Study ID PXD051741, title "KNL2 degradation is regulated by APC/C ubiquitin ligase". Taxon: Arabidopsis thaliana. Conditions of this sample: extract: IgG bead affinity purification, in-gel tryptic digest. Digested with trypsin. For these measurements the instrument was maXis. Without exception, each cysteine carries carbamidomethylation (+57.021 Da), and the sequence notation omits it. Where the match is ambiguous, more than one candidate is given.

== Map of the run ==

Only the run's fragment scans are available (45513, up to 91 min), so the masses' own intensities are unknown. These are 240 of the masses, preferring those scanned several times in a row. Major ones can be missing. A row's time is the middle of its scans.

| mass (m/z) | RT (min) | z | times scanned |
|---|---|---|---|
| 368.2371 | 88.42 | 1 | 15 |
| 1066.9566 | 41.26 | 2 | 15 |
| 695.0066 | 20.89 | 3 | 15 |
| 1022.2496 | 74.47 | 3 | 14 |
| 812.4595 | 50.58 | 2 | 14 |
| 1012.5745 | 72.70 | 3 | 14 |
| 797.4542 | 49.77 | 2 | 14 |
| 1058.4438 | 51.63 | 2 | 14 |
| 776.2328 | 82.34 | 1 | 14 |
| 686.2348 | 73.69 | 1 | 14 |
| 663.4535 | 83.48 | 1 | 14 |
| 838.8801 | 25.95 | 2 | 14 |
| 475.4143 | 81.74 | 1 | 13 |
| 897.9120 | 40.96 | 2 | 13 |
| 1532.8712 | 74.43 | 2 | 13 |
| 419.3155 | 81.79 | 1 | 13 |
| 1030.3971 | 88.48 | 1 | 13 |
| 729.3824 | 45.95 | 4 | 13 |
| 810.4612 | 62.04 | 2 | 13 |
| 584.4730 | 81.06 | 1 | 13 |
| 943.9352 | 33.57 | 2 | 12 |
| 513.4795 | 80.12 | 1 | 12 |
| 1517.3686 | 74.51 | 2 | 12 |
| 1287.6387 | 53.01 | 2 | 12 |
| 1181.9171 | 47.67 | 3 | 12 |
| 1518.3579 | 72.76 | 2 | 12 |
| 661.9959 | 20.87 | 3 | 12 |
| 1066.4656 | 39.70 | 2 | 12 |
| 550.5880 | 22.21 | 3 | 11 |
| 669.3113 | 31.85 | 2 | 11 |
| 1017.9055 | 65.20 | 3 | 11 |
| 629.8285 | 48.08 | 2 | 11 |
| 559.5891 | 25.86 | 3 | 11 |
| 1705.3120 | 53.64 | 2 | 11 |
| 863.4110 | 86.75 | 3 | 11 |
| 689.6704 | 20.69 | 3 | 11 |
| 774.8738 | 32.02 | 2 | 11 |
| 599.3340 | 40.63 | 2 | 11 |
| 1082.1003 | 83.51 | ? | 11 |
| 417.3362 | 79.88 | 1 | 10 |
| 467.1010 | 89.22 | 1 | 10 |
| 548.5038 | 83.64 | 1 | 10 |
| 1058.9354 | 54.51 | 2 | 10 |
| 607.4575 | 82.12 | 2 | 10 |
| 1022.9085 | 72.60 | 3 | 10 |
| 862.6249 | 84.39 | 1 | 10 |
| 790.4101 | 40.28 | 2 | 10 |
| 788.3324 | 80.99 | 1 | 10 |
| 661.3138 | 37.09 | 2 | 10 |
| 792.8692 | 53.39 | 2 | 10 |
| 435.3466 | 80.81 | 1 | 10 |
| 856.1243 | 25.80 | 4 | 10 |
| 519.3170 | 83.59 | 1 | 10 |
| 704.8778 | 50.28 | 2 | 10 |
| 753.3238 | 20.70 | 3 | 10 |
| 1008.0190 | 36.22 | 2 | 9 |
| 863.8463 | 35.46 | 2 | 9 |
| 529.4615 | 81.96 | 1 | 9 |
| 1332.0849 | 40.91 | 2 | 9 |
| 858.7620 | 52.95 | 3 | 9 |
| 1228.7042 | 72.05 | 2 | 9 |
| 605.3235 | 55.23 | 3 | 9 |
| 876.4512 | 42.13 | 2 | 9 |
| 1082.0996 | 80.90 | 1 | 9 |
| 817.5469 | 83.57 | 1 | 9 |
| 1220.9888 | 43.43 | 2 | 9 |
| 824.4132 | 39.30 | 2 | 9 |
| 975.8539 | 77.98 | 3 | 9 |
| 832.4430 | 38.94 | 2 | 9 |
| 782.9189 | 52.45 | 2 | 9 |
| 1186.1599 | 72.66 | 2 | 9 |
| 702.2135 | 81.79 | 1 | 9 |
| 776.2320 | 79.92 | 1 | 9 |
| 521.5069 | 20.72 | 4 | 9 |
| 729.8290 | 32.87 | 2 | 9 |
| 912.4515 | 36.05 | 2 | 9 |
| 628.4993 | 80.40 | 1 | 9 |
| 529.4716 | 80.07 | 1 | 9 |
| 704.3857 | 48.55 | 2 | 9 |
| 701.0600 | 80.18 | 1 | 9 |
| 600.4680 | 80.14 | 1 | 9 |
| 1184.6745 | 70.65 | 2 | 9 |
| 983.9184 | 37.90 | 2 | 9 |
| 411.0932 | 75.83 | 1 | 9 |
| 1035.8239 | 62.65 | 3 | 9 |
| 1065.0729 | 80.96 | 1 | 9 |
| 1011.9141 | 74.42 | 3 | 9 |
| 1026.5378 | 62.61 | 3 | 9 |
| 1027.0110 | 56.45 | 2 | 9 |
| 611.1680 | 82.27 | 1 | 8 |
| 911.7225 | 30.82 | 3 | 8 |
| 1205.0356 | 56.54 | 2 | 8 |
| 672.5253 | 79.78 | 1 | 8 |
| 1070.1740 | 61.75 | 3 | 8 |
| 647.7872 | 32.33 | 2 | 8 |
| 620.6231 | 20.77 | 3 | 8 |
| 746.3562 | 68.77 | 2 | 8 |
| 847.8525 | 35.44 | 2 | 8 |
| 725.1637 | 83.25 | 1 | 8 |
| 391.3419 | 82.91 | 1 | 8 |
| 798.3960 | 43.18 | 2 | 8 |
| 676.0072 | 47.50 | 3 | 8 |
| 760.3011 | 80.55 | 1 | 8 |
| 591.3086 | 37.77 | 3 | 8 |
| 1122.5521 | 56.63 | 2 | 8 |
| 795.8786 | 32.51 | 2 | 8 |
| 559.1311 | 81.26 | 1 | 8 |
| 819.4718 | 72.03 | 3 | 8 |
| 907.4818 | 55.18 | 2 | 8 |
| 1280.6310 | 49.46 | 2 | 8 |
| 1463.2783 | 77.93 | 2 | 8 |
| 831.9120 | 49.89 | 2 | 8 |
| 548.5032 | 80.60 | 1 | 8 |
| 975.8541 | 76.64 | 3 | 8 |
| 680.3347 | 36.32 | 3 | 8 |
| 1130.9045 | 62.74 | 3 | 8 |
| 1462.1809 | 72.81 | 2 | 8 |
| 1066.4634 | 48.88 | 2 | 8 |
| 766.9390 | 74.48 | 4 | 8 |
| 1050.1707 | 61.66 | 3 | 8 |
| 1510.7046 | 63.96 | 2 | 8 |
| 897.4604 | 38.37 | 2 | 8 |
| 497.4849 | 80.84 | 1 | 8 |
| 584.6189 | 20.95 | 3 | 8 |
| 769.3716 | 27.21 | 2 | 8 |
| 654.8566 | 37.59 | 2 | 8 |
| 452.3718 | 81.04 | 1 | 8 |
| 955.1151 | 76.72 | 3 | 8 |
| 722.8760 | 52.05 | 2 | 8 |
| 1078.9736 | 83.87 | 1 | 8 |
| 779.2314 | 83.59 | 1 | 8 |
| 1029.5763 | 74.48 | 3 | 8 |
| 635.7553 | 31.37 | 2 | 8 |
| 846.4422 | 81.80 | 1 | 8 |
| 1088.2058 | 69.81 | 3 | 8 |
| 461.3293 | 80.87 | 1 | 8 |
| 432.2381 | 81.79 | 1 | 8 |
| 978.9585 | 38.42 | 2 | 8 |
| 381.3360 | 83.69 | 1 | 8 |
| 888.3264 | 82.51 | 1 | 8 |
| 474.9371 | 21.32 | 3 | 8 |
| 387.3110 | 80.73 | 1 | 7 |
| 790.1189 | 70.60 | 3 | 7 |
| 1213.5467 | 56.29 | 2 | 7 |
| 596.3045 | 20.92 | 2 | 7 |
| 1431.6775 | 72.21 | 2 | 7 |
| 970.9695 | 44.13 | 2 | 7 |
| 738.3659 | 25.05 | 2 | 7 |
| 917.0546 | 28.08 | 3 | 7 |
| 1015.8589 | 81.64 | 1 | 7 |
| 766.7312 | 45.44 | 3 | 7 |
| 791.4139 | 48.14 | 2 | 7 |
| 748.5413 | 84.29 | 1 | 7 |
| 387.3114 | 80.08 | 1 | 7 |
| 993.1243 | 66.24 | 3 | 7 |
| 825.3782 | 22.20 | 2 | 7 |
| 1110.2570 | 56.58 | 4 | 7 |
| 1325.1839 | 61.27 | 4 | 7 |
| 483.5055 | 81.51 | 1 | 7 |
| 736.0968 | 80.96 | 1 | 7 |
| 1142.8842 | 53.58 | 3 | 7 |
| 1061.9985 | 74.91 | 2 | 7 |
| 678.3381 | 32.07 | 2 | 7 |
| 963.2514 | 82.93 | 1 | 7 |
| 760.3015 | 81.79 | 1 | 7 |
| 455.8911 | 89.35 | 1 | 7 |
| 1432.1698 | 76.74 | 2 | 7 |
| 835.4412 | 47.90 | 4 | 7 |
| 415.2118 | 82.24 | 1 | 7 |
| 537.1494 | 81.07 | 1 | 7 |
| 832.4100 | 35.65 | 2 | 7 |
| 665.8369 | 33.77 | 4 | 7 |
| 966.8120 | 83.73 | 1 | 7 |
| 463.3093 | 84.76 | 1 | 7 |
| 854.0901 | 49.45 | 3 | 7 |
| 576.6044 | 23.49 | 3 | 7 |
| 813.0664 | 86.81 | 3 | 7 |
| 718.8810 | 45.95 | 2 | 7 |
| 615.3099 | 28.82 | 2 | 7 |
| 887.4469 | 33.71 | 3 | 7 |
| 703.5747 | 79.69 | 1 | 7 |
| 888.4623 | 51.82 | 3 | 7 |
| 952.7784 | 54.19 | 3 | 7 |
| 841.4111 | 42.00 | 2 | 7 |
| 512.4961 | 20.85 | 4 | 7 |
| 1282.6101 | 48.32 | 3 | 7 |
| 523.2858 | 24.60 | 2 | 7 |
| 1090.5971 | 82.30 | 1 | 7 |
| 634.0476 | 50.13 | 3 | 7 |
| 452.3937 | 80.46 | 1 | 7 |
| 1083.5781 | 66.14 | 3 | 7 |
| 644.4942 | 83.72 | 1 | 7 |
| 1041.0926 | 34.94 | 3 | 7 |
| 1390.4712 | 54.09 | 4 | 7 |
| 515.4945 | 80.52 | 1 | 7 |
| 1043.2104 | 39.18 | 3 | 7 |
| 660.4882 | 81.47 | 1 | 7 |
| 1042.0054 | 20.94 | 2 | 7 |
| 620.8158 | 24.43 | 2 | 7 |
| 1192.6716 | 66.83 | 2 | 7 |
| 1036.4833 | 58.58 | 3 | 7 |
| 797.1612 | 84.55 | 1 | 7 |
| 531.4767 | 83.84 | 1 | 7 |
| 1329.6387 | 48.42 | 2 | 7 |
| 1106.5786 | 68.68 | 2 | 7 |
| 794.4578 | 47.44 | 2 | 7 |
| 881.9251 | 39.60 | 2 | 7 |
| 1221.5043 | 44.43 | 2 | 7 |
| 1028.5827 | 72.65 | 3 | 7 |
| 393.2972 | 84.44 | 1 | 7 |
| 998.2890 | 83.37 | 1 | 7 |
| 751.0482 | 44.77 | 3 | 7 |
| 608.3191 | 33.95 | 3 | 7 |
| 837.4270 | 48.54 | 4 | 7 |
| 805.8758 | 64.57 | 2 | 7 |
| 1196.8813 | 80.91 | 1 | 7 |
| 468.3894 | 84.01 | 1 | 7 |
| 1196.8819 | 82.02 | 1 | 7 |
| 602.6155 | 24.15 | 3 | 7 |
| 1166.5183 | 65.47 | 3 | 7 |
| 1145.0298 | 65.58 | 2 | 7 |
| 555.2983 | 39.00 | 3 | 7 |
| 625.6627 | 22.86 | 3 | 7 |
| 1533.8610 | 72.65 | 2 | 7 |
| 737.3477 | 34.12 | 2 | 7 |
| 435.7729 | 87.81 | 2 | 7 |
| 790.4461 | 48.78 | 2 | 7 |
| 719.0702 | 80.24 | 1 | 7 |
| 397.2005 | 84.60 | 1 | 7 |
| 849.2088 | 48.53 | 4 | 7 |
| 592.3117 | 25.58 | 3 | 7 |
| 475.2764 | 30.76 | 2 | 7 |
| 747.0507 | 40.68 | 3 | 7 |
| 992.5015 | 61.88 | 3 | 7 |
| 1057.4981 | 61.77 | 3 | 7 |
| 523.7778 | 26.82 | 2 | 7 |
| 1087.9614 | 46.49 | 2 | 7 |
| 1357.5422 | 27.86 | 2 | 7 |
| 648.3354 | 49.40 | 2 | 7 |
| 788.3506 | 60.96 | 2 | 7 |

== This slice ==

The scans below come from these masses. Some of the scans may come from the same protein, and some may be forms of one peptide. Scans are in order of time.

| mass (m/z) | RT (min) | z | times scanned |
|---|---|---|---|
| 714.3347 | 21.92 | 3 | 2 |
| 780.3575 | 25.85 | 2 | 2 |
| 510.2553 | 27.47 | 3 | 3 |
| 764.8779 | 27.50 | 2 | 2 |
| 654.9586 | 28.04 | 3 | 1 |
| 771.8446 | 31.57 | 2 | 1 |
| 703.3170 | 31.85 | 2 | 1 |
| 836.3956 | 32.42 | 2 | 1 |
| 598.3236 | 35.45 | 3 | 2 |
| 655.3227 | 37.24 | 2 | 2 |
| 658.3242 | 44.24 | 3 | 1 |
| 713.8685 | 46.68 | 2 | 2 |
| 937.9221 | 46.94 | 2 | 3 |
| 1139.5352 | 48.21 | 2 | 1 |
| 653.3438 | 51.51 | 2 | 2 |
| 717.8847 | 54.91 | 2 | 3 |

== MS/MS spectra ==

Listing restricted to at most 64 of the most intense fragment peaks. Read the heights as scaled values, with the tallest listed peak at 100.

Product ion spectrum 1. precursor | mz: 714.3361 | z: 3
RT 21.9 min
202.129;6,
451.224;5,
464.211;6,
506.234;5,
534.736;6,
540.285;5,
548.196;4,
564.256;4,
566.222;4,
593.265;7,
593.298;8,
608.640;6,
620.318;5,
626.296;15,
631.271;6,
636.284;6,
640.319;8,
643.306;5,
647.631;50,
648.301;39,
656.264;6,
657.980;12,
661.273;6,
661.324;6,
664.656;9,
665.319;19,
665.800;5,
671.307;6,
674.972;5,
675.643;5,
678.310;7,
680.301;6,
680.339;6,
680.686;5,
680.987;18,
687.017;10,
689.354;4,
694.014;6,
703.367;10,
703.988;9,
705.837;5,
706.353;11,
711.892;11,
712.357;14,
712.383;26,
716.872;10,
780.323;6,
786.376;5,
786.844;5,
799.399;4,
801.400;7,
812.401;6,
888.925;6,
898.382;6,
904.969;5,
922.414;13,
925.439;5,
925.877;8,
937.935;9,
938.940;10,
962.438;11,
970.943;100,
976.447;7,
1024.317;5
Ion assignments: 647.631 [y18^3], 678.310 [b12^2], 786.376 [y8], 786.844 [y15^2], 922.414 [y17^2], 938.940 [y18-CH4SO^2], 962.438 [y18-NH3^2], 970.943 [y18^2]
Top candidate: SLPDRPPEM[Oxidation]QSTGVHDGSSK
Estimated confidence: low
Competing matches: none in contention
From: non-specific serine/threonine protein kinase (C24_LOCUS9561, A0A5S9X3M0), if the peptide is right

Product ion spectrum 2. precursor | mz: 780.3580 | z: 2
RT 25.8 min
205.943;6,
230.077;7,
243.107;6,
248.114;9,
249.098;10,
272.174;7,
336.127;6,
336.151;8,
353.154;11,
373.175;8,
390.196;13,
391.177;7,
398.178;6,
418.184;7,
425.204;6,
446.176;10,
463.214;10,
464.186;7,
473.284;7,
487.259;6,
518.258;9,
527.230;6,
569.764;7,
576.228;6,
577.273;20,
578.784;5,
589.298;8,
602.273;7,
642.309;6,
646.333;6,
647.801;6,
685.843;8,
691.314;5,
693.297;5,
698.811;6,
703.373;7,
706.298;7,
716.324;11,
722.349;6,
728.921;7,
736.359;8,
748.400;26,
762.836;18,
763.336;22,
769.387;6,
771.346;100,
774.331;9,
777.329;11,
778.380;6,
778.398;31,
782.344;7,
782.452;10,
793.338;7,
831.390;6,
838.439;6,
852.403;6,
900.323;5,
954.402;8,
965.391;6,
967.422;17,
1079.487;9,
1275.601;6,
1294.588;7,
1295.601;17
Ion assignments: 243.107 [int(QN)], 248.114 [b2-H2O], 249.098 [b2-NH3], 336.127 [b3-NH3], 353.154 [b3], 373.175 [y3-NH3], 390.196 [y3], 463.214 [b4-H2O], 464.186 [b4-NH3], 518.258 [y4], 577.273 [b5-NH3], 589.298 [y5], 647.801 [y11^2], 691.314 [b6-H2O], 716.324 [y12^2], 736.359 [y6], 771.346 [prec-H2O^2], 954.402 [b8-NH3], 1079.487 [y9], 1294.588 [y11]
Top candidate: QHSQLDDFAQNEK
Estimated confidence: very high
Competing matches: none in contention
From: Poly(A)-specific ribonuclease PARN (PARN, Q9LG26)

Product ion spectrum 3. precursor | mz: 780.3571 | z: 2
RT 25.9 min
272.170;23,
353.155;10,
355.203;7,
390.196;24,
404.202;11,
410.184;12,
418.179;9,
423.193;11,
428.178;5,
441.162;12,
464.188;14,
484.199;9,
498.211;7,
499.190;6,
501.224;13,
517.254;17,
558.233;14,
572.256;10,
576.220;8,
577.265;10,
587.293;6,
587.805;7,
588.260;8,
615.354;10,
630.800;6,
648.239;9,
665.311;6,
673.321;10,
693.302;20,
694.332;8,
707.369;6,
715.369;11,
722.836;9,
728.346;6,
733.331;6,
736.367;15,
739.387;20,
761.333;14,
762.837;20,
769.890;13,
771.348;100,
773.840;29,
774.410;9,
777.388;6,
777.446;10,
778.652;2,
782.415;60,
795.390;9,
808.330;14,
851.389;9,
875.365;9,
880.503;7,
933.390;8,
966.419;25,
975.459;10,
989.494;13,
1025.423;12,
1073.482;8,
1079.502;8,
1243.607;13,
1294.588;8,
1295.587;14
Same precursor as scan 2 and at about the same time. The peaks in common include that scan's b3, y3, y6, y9 and y11.
Ion assignments: 353.155 [b3], 390.196 [y3], 464.188 [b4-NH3], 501.224 [y4-NH3], 577.265 [b5-NH3], 736.367 [y6], 771.348 [prec-H2O^2], 851.389 [y7], 966.419 [y8], 1025.423 [b9-NH3], 1079.502 [y9], 1294.588 [y11]
Top candidate: QHSQLDDFAQNEK
Estimated confidence: very high
Competing matches: none in contention
From: Poly(A)-specific ribonuclease PARN (PARN, Q9LG26)

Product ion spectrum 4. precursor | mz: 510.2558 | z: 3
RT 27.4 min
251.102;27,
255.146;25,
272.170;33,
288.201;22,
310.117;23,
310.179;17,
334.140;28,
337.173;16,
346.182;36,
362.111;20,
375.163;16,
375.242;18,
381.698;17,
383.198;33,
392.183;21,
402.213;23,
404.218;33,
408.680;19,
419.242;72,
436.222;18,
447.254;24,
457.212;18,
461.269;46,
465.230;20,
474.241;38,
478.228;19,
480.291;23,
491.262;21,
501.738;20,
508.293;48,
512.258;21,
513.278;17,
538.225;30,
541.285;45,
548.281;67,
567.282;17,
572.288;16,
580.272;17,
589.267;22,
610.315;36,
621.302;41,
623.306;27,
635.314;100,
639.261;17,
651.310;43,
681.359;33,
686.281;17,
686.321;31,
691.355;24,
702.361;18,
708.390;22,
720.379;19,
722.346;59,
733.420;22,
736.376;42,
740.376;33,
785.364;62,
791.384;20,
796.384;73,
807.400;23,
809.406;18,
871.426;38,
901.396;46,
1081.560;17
Ion assignments: 255.146 [y2-NH3], 272.170 [y2], 402.213 [y3-NH3], 419.242 [y3], 480.291 [a5], 508.293 [b5], 548.281 [y4], 635.314 [y5], 722.346 [y6], 736.376 [b8], 807.400 [b9]
Top candidate: SGLLHGGNASSEFPR
Estimated confidence: very high
Competing matches: none in contention
From: Poly(A)-specific ribonuclease PARN (PARN, Q9LG26)

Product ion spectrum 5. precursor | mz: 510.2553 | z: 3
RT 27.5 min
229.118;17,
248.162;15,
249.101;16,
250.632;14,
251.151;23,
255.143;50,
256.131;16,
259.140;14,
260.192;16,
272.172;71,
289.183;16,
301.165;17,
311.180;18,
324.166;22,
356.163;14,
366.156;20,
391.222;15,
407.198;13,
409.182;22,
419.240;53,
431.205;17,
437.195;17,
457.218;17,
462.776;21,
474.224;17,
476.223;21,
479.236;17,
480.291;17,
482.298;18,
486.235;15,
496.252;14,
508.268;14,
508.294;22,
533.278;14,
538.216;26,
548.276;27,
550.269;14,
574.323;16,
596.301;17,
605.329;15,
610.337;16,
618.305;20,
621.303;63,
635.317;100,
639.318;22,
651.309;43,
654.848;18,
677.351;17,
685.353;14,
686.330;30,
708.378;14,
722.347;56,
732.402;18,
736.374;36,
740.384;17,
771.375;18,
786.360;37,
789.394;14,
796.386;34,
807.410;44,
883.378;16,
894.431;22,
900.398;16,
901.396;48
The same precursor as scan 4 and at about the same time. Recurring here: scan 4's b5, b8, b9, y2, y3, y4, y5 and y6.
Ion assignments: 255.143 [y2-NH3], 272.172 [y2], 419.240 [y3], 480.291 [a5], 508.294 [b5], 548.276 [y4], 635.317 [y5], 708.378 [a8], 722.347 [y6], 736.374 [b8], 789.394 [b9-H2O], 807.410 [b9]
Top candidate: SGLLHGGNASSEFPR
Estimated confidence: very high
Competing matches: none in contention
From: Poly(A)-specific ribonuclease PARN (PARN, Q9LG26)

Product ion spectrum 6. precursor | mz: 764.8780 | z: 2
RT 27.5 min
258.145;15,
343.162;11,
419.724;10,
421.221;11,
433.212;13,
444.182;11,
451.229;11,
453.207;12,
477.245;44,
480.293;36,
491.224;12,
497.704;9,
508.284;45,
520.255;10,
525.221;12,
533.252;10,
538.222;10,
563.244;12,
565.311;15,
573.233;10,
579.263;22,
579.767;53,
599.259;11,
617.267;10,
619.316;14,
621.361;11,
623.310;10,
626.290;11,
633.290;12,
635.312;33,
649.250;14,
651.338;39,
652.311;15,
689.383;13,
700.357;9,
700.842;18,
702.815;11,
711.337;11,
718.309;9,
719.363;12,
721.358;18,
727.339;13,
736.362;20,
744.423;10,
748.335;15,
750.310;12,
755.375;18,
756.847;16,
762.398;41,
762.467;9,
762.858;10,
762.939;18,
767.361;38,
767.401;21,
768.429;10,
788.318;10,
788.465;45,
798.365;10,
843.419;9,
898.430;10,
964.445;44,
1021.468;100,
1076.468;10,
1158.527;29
Same neutral mass as scan 5, in a different charge state and at about the same time. The peaks in common include that scan's b5, b8 and y5.
Ion assignments: 258.145 [b3], 480.293 [a5], 508.284 [b5], 565.311 [b6], 579.767 [y11^2], 635.312 [y5], 721.358 [y14^2], 736.362 [b8], 964.445 [y9], 1021.468 [y10], 1158.527 [y11]
Top candidate: SGLLHGGNASSEFPR
Estimated confidence: very high
Competing matches: none in contention
From: Poly(A)-specific ribonuclease PARN (PARN, Q9LG26)

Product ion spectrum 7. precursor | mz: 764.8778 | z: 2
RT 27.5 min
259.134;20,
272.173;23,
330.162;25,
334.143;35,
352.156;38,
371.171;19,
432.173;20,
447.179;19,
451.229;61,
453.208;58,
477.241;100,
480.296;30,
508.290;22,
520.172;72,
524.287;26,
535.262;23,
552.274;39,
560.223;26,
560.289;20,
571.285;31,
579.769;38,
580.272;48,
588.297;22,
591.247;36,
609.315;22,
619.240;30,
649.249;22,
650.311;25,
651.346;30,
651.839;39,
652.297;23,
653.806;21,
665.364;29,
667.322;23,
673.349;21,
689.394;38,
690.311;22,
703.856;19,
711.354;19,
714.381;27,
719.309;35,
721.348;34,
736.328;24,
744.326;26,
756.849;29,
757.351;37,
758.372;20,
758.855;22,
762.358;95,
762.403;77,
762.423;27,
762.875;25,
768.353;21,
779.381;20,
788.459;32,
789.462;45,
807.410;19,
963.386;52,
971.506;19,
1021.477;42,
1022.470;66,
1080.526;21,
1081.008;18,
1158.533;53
The same precursor as scan 6 and at about the same time. Recurring here: that scan's b5, y10, y11 and y11^2.
Ion assignments: 272.173 [y2], 480.296 [a5], 508.290 [b5], 579.769 [y11^2], 580.272 [y11^2 isotope], 807.410 [b9], 1021.477 [y10], 1158.533 [y11]
Top candidate: SGLLHGGNASSEFPR
Estimated confidence: high
Competing matches: none in contention
From: Poly(A)-specific ribonuclease PARN (PARN, Q9LG26)

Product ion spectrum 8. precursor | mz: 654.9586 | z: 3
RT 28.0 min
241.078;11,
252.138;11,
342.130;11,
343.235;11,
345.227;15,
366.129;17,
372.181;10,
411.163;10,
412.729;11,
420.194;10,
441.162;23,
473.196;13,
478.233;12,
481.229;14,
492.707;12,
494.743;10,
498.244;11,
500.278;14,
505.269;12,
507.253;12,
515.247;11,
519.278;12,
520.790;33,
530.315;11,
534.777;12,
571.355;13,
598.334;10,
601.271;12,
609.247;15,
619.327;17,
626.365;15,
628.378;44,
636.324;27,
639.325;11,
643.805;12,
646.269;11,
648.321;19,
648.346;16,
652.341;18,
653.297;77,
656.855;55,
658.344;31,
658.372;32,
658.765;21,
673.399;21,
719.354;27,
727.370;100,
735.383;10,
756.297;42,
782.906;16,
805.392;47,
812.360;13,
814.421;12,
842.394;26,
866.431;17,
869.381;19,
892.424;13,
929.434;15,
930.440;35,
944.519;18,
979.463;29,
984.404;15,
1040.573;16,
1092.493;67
Ion assignments: 481.229 [y9-H2O^2], 492.707 [b9^2], 619.327 [y5], 756.297 [b7], 805.392 [y7], 869.381 [b8], 892.424 [y8], 979.463 [y9], 984.404 [b9]
Top candidate: M[Oxidation]LHGEDGIDSSGETEELK
Estimated confidence: high
Competing matches: none in contention
From: Poly(A)-specific ribonuclease PARN (PARN, Q9LG26)

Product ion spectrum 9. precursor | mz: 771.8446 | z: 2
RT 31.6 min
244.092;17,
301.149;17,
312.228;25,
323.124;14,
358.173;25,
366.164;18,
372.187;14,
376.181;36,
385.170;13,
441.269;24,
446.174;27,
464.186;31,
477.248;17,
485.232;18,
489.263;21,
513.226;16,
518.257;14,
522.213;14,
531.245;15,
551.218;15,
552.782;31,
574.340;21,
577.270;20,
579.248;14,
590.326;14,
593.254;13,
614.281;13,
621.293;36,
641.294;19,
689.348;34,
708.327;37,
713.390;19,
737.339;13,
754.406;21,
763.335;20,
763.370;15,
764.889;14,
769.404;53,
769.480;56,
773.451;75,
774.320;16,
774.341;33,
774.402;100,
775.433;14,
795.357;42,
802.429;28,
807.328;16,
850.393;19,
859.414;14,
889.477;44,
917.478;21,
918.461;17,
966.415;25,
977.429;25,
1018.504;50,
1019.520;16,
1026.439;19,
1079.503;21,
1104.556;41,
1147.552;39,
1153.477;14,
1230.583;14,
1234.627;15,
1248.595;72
Ion assignments: 372.187 [y3-H2O], 446.174 [b4-H2O], 464.186 [b4], 513.226 [b9^2], 518.257 [y4], 531.245 [y9-H2O^2], 577.270 [b5], 763.335 [prec-NH3^2], 807.328 [b7], 966.415 [y8], 1079.503 [y9], 1153.477 [b10]
Top candidate: [Gln->pyro-Glu]-QHSQLDDFAQNEK
Estimated confidence: high
Competing matches: none in contention
From: Poly(A)-specific ribonuclease PARN (PARN, Q9LG26)

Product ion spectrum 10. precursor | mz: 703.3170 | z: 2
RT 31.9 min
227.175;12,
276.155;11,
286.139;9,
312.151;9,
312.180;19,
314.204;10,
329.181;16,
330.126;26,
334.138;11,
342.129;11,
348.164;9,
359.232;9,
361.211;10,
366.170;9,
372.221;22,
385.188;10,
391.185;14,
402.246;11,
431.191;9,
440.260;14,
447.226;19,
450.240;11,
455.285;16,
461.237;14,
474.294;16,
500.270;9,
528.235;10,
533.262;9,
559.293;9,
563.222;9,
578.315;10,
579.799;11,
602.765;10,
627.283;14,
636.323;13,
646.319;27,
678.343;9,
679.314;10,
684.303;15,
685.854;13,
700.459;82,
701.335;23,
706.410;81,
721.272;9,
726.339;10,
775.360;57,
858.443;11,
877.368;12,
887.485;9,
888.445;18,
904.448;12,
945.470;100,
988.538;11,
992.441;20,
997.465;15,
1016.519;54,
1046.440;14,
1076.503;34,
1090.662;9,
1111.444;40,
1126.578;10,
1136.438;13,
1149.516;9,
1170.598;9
Ion assignments: 330.126 [b3], 402.246 [y3], 646.319 [y5], 775.360 [y6], 888.445 [y7], 945.470 [y8], 1076.503 [y9]
Top candidate: AEEMGIEEDNIR
Estimated confidence: very high
Competing matches: none in contention
From: non-specific serine/threonine protein kinase (C24_LOCUS9561, A0A5S9X3M0)

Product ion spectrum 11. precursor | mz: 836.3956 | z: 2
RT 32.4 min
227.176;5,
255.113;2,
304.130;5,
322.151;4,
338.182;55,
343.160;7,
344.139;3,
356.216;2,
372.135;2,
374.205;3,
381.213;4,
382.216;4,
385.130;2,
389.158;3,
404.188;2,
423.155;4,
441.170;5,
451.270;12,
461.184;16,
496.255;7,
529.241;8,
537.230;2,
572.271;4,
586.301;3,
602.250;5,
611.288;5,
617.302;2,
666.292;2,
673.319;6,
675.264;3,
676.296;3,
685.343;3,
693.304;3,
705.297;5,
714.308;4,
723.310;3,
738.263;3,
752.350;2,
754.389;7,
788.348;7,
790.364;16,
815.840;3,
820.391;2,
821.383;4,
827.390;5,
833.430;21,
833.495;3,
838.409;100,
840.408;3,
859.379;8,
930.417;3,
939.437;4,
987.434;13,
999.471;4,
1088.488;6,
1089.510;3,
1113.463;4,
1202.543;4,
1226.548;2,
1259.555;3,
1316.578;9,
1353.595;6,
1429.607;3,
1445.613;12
Ion assignments: 227.176 [b2], 356.216 [b3], 381.213 [y3], 673.319 [y5], 685.343 [b7], 714.308 [y14-H2O^2], 723.310 [y14^2], 788.348 [y6], 827.390 [prec-H2O^2], 859.379 [y7], 930.417 [y8], 987.434 [y9], 999.471 [b11], 1088.488 [y10], 1202.543 [y11], 1259.555 [y12], 1316.578 [y13], 1445.613 [y14]
Top candidate: ILEGGNTGAADYEAYK
Estimated confidence: very high
Competing matches: none in contention
From: Poly(A)-specific ribonuclease PARN (PARN, Q9LG26)

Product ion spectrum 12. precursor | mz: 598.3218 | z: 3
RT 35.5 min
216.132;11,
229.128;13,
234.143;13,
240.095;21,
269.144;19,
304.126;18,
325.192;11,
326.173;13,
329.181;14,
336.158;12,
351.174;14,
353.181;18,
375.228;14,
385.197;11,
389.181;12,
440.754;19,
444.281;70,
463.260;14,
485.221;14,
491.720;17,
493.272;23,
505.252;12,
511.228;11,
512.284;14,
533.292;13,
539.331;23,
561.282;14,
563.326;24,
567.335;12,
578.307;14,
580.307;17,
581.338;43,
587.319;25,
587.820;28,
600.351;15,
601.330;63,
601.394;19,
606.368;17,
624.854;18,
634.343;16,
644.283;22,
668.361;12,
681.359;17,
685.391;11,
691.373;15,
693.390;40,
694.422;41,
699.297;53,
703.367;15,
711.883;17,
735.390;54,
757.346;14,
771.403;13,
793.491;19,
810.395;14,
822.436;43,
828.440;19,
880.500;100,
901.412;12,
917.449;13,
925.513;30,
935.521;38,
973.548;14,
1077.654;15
Ion assignments: 216.132 [y2-H2O], 234.143 [y2], 353.181 [b3-H2O], 444.281 [y4], 563.326 [y5-H2O], 567.335 [y11^2], 581.338 [y5], 624.854 [y12^2], 668.361 [y13^2], 694.422 [y6], 699.297 [b7-H2O], 703.367 [y14-NH3^2], 711.883 [y14^2], 771.403 [b15-H2O^2], 793.491 [y7]
Top candidate: QLESSDGPVSVLHPLSK
Estimated confidence: very high
Competing matches: none in contention
From: Poly(A)-specific ribonuclease PARN (PARN, Q9LG26)

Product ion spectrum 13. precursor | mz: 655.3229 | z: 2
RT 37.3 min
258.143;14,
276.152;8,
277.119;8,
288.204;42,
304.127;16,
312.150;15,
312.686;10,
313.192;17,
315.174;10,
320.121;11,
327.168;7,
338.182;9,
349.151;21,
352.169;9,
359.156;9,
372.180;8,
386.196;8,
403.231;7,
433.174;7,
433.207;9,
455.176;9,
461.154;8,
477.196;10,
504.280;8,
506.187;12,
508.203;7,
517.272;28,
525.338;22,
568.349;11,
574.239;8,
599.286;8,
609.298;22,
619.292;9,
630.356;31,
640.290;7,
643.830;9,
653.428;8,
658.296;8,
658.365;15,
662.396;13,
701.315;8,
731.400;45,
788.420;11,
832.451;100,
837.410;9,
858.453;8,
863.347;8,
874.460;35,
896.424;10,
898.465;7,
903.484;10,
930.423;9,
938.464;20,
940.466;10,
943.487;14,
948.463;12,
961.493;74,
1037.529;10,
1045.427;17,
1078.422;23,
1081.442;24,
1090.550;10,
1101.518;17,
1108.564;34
Ion assignments: 277.119 [int(FE)], 288.204 [y2], 349.151 [b3], 403.231 [y3], 517.272 [y4], 630.356 [y5], 731.400 [y6], 832.451 [y7], 943.487 [y8-H2O], 961.493 [y8], 1090.550 [y9-H2O], 1108.564 [y9]
Top candidate: SNFETTLNDLR
Estimated confidence: very high
Competing matches: none in contention
From: Poly(A)-specific ribonuclease PARN (PARN, Q9LG26)

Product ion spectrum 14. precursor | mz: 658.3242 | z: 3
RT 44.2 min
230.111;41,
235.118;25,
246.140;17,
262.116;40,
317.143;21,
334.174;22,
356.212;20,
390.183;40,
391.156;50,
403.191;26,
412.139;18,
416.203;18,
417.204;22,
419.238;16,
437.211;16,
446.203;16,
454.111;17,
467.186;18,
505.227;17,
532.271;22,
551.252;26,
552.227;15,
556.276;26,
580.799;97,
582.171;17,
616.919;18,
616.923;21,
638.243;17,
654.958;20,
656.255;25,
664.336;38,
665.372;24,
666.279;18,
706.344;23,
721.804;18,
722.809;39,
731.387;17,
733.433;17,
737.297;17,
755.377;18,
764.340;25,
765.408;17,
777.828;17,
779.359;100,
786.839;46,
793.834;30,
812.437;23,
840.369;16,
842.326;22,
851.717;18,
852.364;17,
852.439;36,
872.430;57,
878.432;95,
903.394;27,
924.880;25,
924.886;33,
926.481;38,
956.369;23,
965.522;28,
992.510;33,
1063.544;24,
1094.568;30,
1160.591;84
Ion assignments: 230.111 [b2], 317.143 [b3], 334.174 [int(SFV)], 419.238 [y3], 446.203 [b4-H2O], 532.271 [y8^2], 580.799 [y9^2], 665.372 [y5], 755.377 [y12^2], 812.437 [y6], 872.430 [y14^2], 926.481 [y7], 1063.544 [y8], 1160.591 [y9]
Top candidate: TQSFVSYPHNFFVFPR
Estimated confidence: high
Competing matches: none in contention
From: Poly(A)-specific ribonuclease PARN (PARN, Q9LG26)

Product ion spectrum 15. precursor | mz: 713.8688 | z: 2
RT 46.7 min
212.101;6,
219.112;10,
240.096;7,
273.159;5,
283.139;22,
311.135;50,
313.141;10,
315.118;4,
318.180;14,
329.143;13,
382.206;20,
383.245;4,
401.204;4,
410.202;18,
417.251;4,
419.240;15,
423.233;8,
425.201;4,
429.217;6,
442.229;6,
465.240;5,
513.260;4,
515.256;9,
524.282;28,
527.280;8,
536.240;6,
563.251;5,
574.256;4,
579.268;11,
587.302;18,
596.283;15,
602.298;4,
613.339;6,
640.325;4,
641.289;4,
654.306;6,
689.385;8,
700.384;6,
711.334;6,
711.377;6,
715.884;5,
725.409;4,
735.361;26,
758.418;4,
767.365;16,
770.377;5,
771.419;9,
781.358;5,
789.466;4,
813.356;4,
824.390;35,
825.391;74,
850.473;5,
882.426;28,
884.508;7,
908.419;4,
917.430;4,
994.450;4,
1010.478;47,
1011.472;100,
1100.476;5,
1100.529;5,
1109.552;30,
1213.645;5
Ion assignments: 219.112 [b2], 318.180 [b3], 417.251 [b4], 419.240 [y3], 579.268 [y4], 640.325 [y11^2], 735.361 [y6], 882.426 [y7], 1010.478 [y8], 1109.552 [y9]
Top candidate: FAVVQFGVCPFR
Estimated confidence: very high
Competing matches: none in contention
From: Poly(A)-specific ribonuclease PARN (PARN, Q9LG26)

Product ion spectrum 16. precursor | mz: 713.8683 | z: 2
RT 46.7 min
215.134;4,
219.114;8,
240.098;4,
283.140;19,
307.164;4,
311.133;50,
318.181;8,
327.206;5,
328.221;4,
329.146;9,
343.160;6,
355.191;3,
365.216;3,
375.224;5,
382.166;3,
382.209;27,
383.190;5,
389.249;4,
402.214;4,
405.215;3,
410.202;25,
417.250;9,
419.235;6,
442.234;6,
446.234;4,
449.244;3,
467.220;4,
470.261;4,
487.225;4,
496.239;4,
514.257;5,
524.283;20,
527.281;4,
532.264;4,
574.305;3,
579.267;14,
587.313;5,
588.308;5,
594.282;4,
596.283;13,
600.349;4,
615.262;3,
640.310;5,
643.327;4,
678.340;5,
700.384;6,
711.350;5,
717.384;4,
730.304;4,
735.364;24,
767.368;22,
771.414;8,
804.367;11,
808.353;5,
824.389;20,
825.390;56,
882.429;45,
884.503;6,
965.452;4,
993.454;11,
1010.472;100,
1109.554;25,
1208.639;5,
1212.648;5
The same precursor as scan 15 and at about the same time. Recurring here: scan 15's b3, b4, y3, y4, y6, y7, y8 and y9.
Ion assignments: 219.114 [b2], 318.181 [b3], 402.214 [y3-NH3], 417.250 [b4], 419.235 [y3], 579.267 [y4], 678.340 [y5], 735.364 [y6], 882.429 [y7], 993.454 [y8-NH3], 1010.472 [y8], 1109.554 [y9], 1208.639 [y10]
Top candidate: FAVVQFGVCPFR
Estimated confidence: very high
Competing matches: none in contention
From: Poly(A)-specific ribonuclease PARN (PARN, Q9LG26)

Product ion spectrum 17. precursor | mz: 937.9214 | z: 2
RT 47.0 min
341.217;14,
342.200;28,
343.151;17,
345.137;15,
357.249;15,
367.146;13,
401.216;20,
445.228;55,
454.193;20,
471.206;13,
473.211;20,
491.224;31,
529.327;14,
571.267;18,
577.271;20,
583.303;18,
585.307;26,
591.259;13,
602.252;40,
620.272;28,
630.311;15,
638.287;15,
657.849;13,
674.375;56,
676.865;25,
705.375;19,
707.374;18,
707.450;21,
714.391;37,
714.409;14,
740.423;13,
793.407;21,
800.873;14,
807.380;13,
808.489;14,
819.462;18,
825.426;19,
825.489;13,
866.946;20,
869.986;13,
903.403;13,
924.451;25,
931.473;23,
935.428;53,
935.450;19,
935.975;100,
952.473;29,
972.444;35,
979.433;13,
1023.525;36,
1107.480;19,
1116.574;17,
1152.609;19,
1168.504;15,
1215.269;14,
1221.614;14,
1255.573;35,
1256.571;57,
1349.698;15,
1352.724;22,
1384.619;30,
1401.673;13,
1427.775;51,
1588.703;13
Ion assignments: 473.211 [b5-H2O], 491.224 [b5], 602.252 [b6-H2O], 620.272 [b6], 903.403 [b8], 972.444 [y8], 1107.480 [b10], 1255.573 [y10], 1384.619 [y11], 1588.703 [y13]
Top candidate: GTQGFEPWGFETESFR
Estimated confidence: high
Competing matches: none in contention
From: non-specific serine/threonine protein kinase (C24_LOCUS9561, A0A5S9X3M0)

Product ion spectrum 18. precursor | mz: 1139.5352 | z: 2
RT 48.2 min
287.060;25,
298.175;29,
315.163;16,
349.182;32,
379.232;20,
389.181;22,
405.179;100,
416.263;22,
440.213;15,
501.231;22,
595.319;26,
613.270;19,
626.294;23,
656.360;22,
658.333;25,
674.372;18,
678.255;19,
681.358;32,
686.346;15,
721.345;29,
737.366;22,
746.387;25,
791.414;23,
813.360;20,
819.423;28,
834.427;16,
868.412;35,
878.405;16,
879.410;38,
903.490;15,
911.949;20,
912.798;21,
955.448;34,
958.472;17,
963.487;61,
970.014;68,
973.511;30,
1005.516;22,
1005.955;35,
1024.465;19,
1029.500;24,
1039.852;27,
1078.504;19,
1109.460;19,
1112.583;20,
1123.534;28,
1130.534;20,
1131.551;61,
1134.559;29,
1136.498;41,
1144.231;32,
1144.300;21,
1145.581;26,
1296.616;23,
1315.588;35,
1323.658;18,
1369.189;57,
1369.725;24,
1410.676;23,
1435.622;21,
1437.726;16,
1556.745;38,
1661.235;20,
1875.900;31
Ion assignments: 349.182 [y3], 721.345 [b8], 868.412 [b9], 955.448 [b10], 958.472 [y17^2], 963.487 [y8], 1024.465 [b11-H2O], 1123.534 [y9], 1130.534 [prec-H2O^2], 1315.588 [b13], 1323.658 [y11], 1410.676 [y12]
Top candidate: SSTSLSSAFSSLCPQIEFSSR
Estimated confidence: high
Competing matches: none in contention
From: Poly(A)-specific ribonuclease PARN (PARN, Q9LG26)

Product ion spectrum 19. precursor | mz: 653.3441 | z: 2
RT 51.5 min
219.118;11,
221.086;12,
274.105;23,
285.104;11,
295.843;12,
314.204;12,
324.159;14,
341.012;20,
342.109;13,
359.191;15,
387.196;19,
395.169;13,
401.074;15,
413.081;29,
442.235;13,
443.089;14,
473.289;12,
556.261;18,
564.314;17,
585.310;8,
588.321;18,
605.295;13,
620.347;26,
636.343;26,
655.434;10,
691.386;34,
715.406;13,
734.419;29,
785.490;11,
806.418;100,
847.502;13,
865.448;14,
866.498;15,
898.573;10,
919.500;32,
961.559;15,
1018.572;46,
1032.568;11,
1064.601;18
Ion assignments: 274.105 [b3], 473.289 [y4], 620.347 [y5], 691.386 [y6], 806.418 [y7], 919.500 [y8], 1032.568 [y9]
Top candidate: ASDLIDAFLANR
Estimated confidence: very high
Competing matches: none in contention
From: Poly(A)-specific ribonuclease PARN (PARN, Q9LG26)
Another precursor seems to contribute: VWGNLVAFLER (2+, m/z 652.36): 564.314 [y4], 734.419 [y6], 847.502 [y7], 1018.572 [y9]

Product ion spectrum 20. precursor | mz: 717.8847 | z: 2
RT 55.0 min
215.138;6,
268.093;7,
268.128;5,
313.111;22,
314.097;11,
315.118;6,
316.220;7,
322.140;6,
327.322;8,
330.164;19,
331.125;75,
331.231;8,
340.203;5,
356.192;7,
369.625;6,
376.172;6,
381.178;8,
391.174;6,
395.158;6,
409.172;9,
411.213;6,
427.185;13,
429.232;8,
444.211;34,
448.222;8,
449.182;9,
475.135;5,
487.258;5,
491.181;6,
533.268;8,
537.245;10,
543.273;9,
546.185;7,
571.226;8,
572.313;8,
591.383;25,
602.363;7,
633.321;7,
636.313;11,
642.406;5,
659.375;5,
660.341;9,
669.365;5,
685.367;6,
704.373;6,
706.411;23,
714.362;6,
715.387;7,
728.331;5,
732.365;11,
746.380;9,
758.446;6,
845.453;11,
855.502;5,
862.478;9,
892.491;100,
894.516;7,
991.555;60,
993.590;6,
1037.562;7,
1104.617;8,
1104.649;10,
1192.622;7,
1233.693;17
Ion assignments: 313.111 [b3-H2O], 314.097 [b3-NH3], 330.164 [int(SEL)], 331.125 [b3], 331.231 [y3], 427.185 [b4-NH3], 429.232 [int(SELV)], 444.211 [b4], 449.182 [int(WDF)], 543.273 [b5], 591.383 [y5], 706.411 [y6], 892.491 [y7], 991.555 [y8], 1104.649 [y9], 1233.693 [y10]
Top candidate: NSELVWDFLALK
Estimated confidence: very high
Competing matches: none in contention
From: Poly(A)-specific ribonuclease PARN (PARN, Q9LG26)

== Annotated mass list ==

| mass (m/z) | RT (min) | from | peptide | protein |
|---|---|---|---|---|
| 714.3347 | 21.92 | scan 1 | SLPDRPPEM[Oxidation]QSTGVHDGSSK (uncertain) | non-specific serine/threonine protein kinase (A0A5S9X3M0), if the peptide is right |
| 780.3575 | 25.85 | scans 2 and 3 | QHSQLDDFAQNEK | PARN |
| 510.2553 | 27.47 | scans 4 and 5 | SGLLHGGNASSEFPR | PARN |
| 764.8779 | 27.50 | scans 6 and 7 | SGLLHGGNASSEFPR | PARN |
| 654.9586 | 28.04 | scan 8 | M[Oxidation]LHGEDGIDSSGETEELK | PARN |
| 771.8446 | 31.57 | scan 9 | [Gln->pyro-Glu]-QHSQLDDFAQNEK | PARN |
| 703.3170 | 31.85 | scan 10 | AEEMGIEEDNIR | non-specific serine/threonine protein kinase (A0A5S9X3M0) |
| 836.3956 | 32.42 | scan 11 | ILEGGNTGAADYEAYK | PARN |
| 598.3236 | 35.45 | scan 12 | QLESSDGPVSVLHPLSK | PARN |
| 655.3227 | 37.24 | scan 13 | SNFETTLNDLR | PARN |
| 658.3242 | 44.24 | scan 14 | TQSFVSYPHNFFVFPR | PARN |
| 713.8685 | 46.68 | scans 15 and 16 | FAVVQFGVCPFR | PARN |
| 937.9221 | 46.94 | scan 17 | GTQGFEPWGFETESFR | non-specific serine/threonine protein kinase (A0A5S9X3M0) |
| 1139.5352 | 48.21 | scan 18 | SSTSLSSAFSSLCPQIEFSSR | PARN |
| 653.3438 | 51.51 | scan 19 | ASDLIDAFLANR | PARN |
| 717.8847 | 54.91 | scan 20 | NSELVWDFLALK | PARN |

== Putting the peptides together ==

- Scans 2, 3, 4, 5, 6, 7, 8, 9, 11, 12, 13, 14, 15, 16, 18, 19 and 20: 11 peptides of Poly(A)-specific ribonuclease PARN (PARN, Q9LG26). These scans cover residues 44-54, 100-111, 116-131, 185-202, 224-238, 404-424, 480-492, 577-588, 590-622 and 669-680 of its 689 residues.
- Scans 10 and 17: 2 peptides of non-specific serine/threonine protein kinase (C24_LOCUS9561, A0A5S9X3M0). These scans cover residues 202-213 and 620-635 of its 683 residues. Scan 1 may belong here too.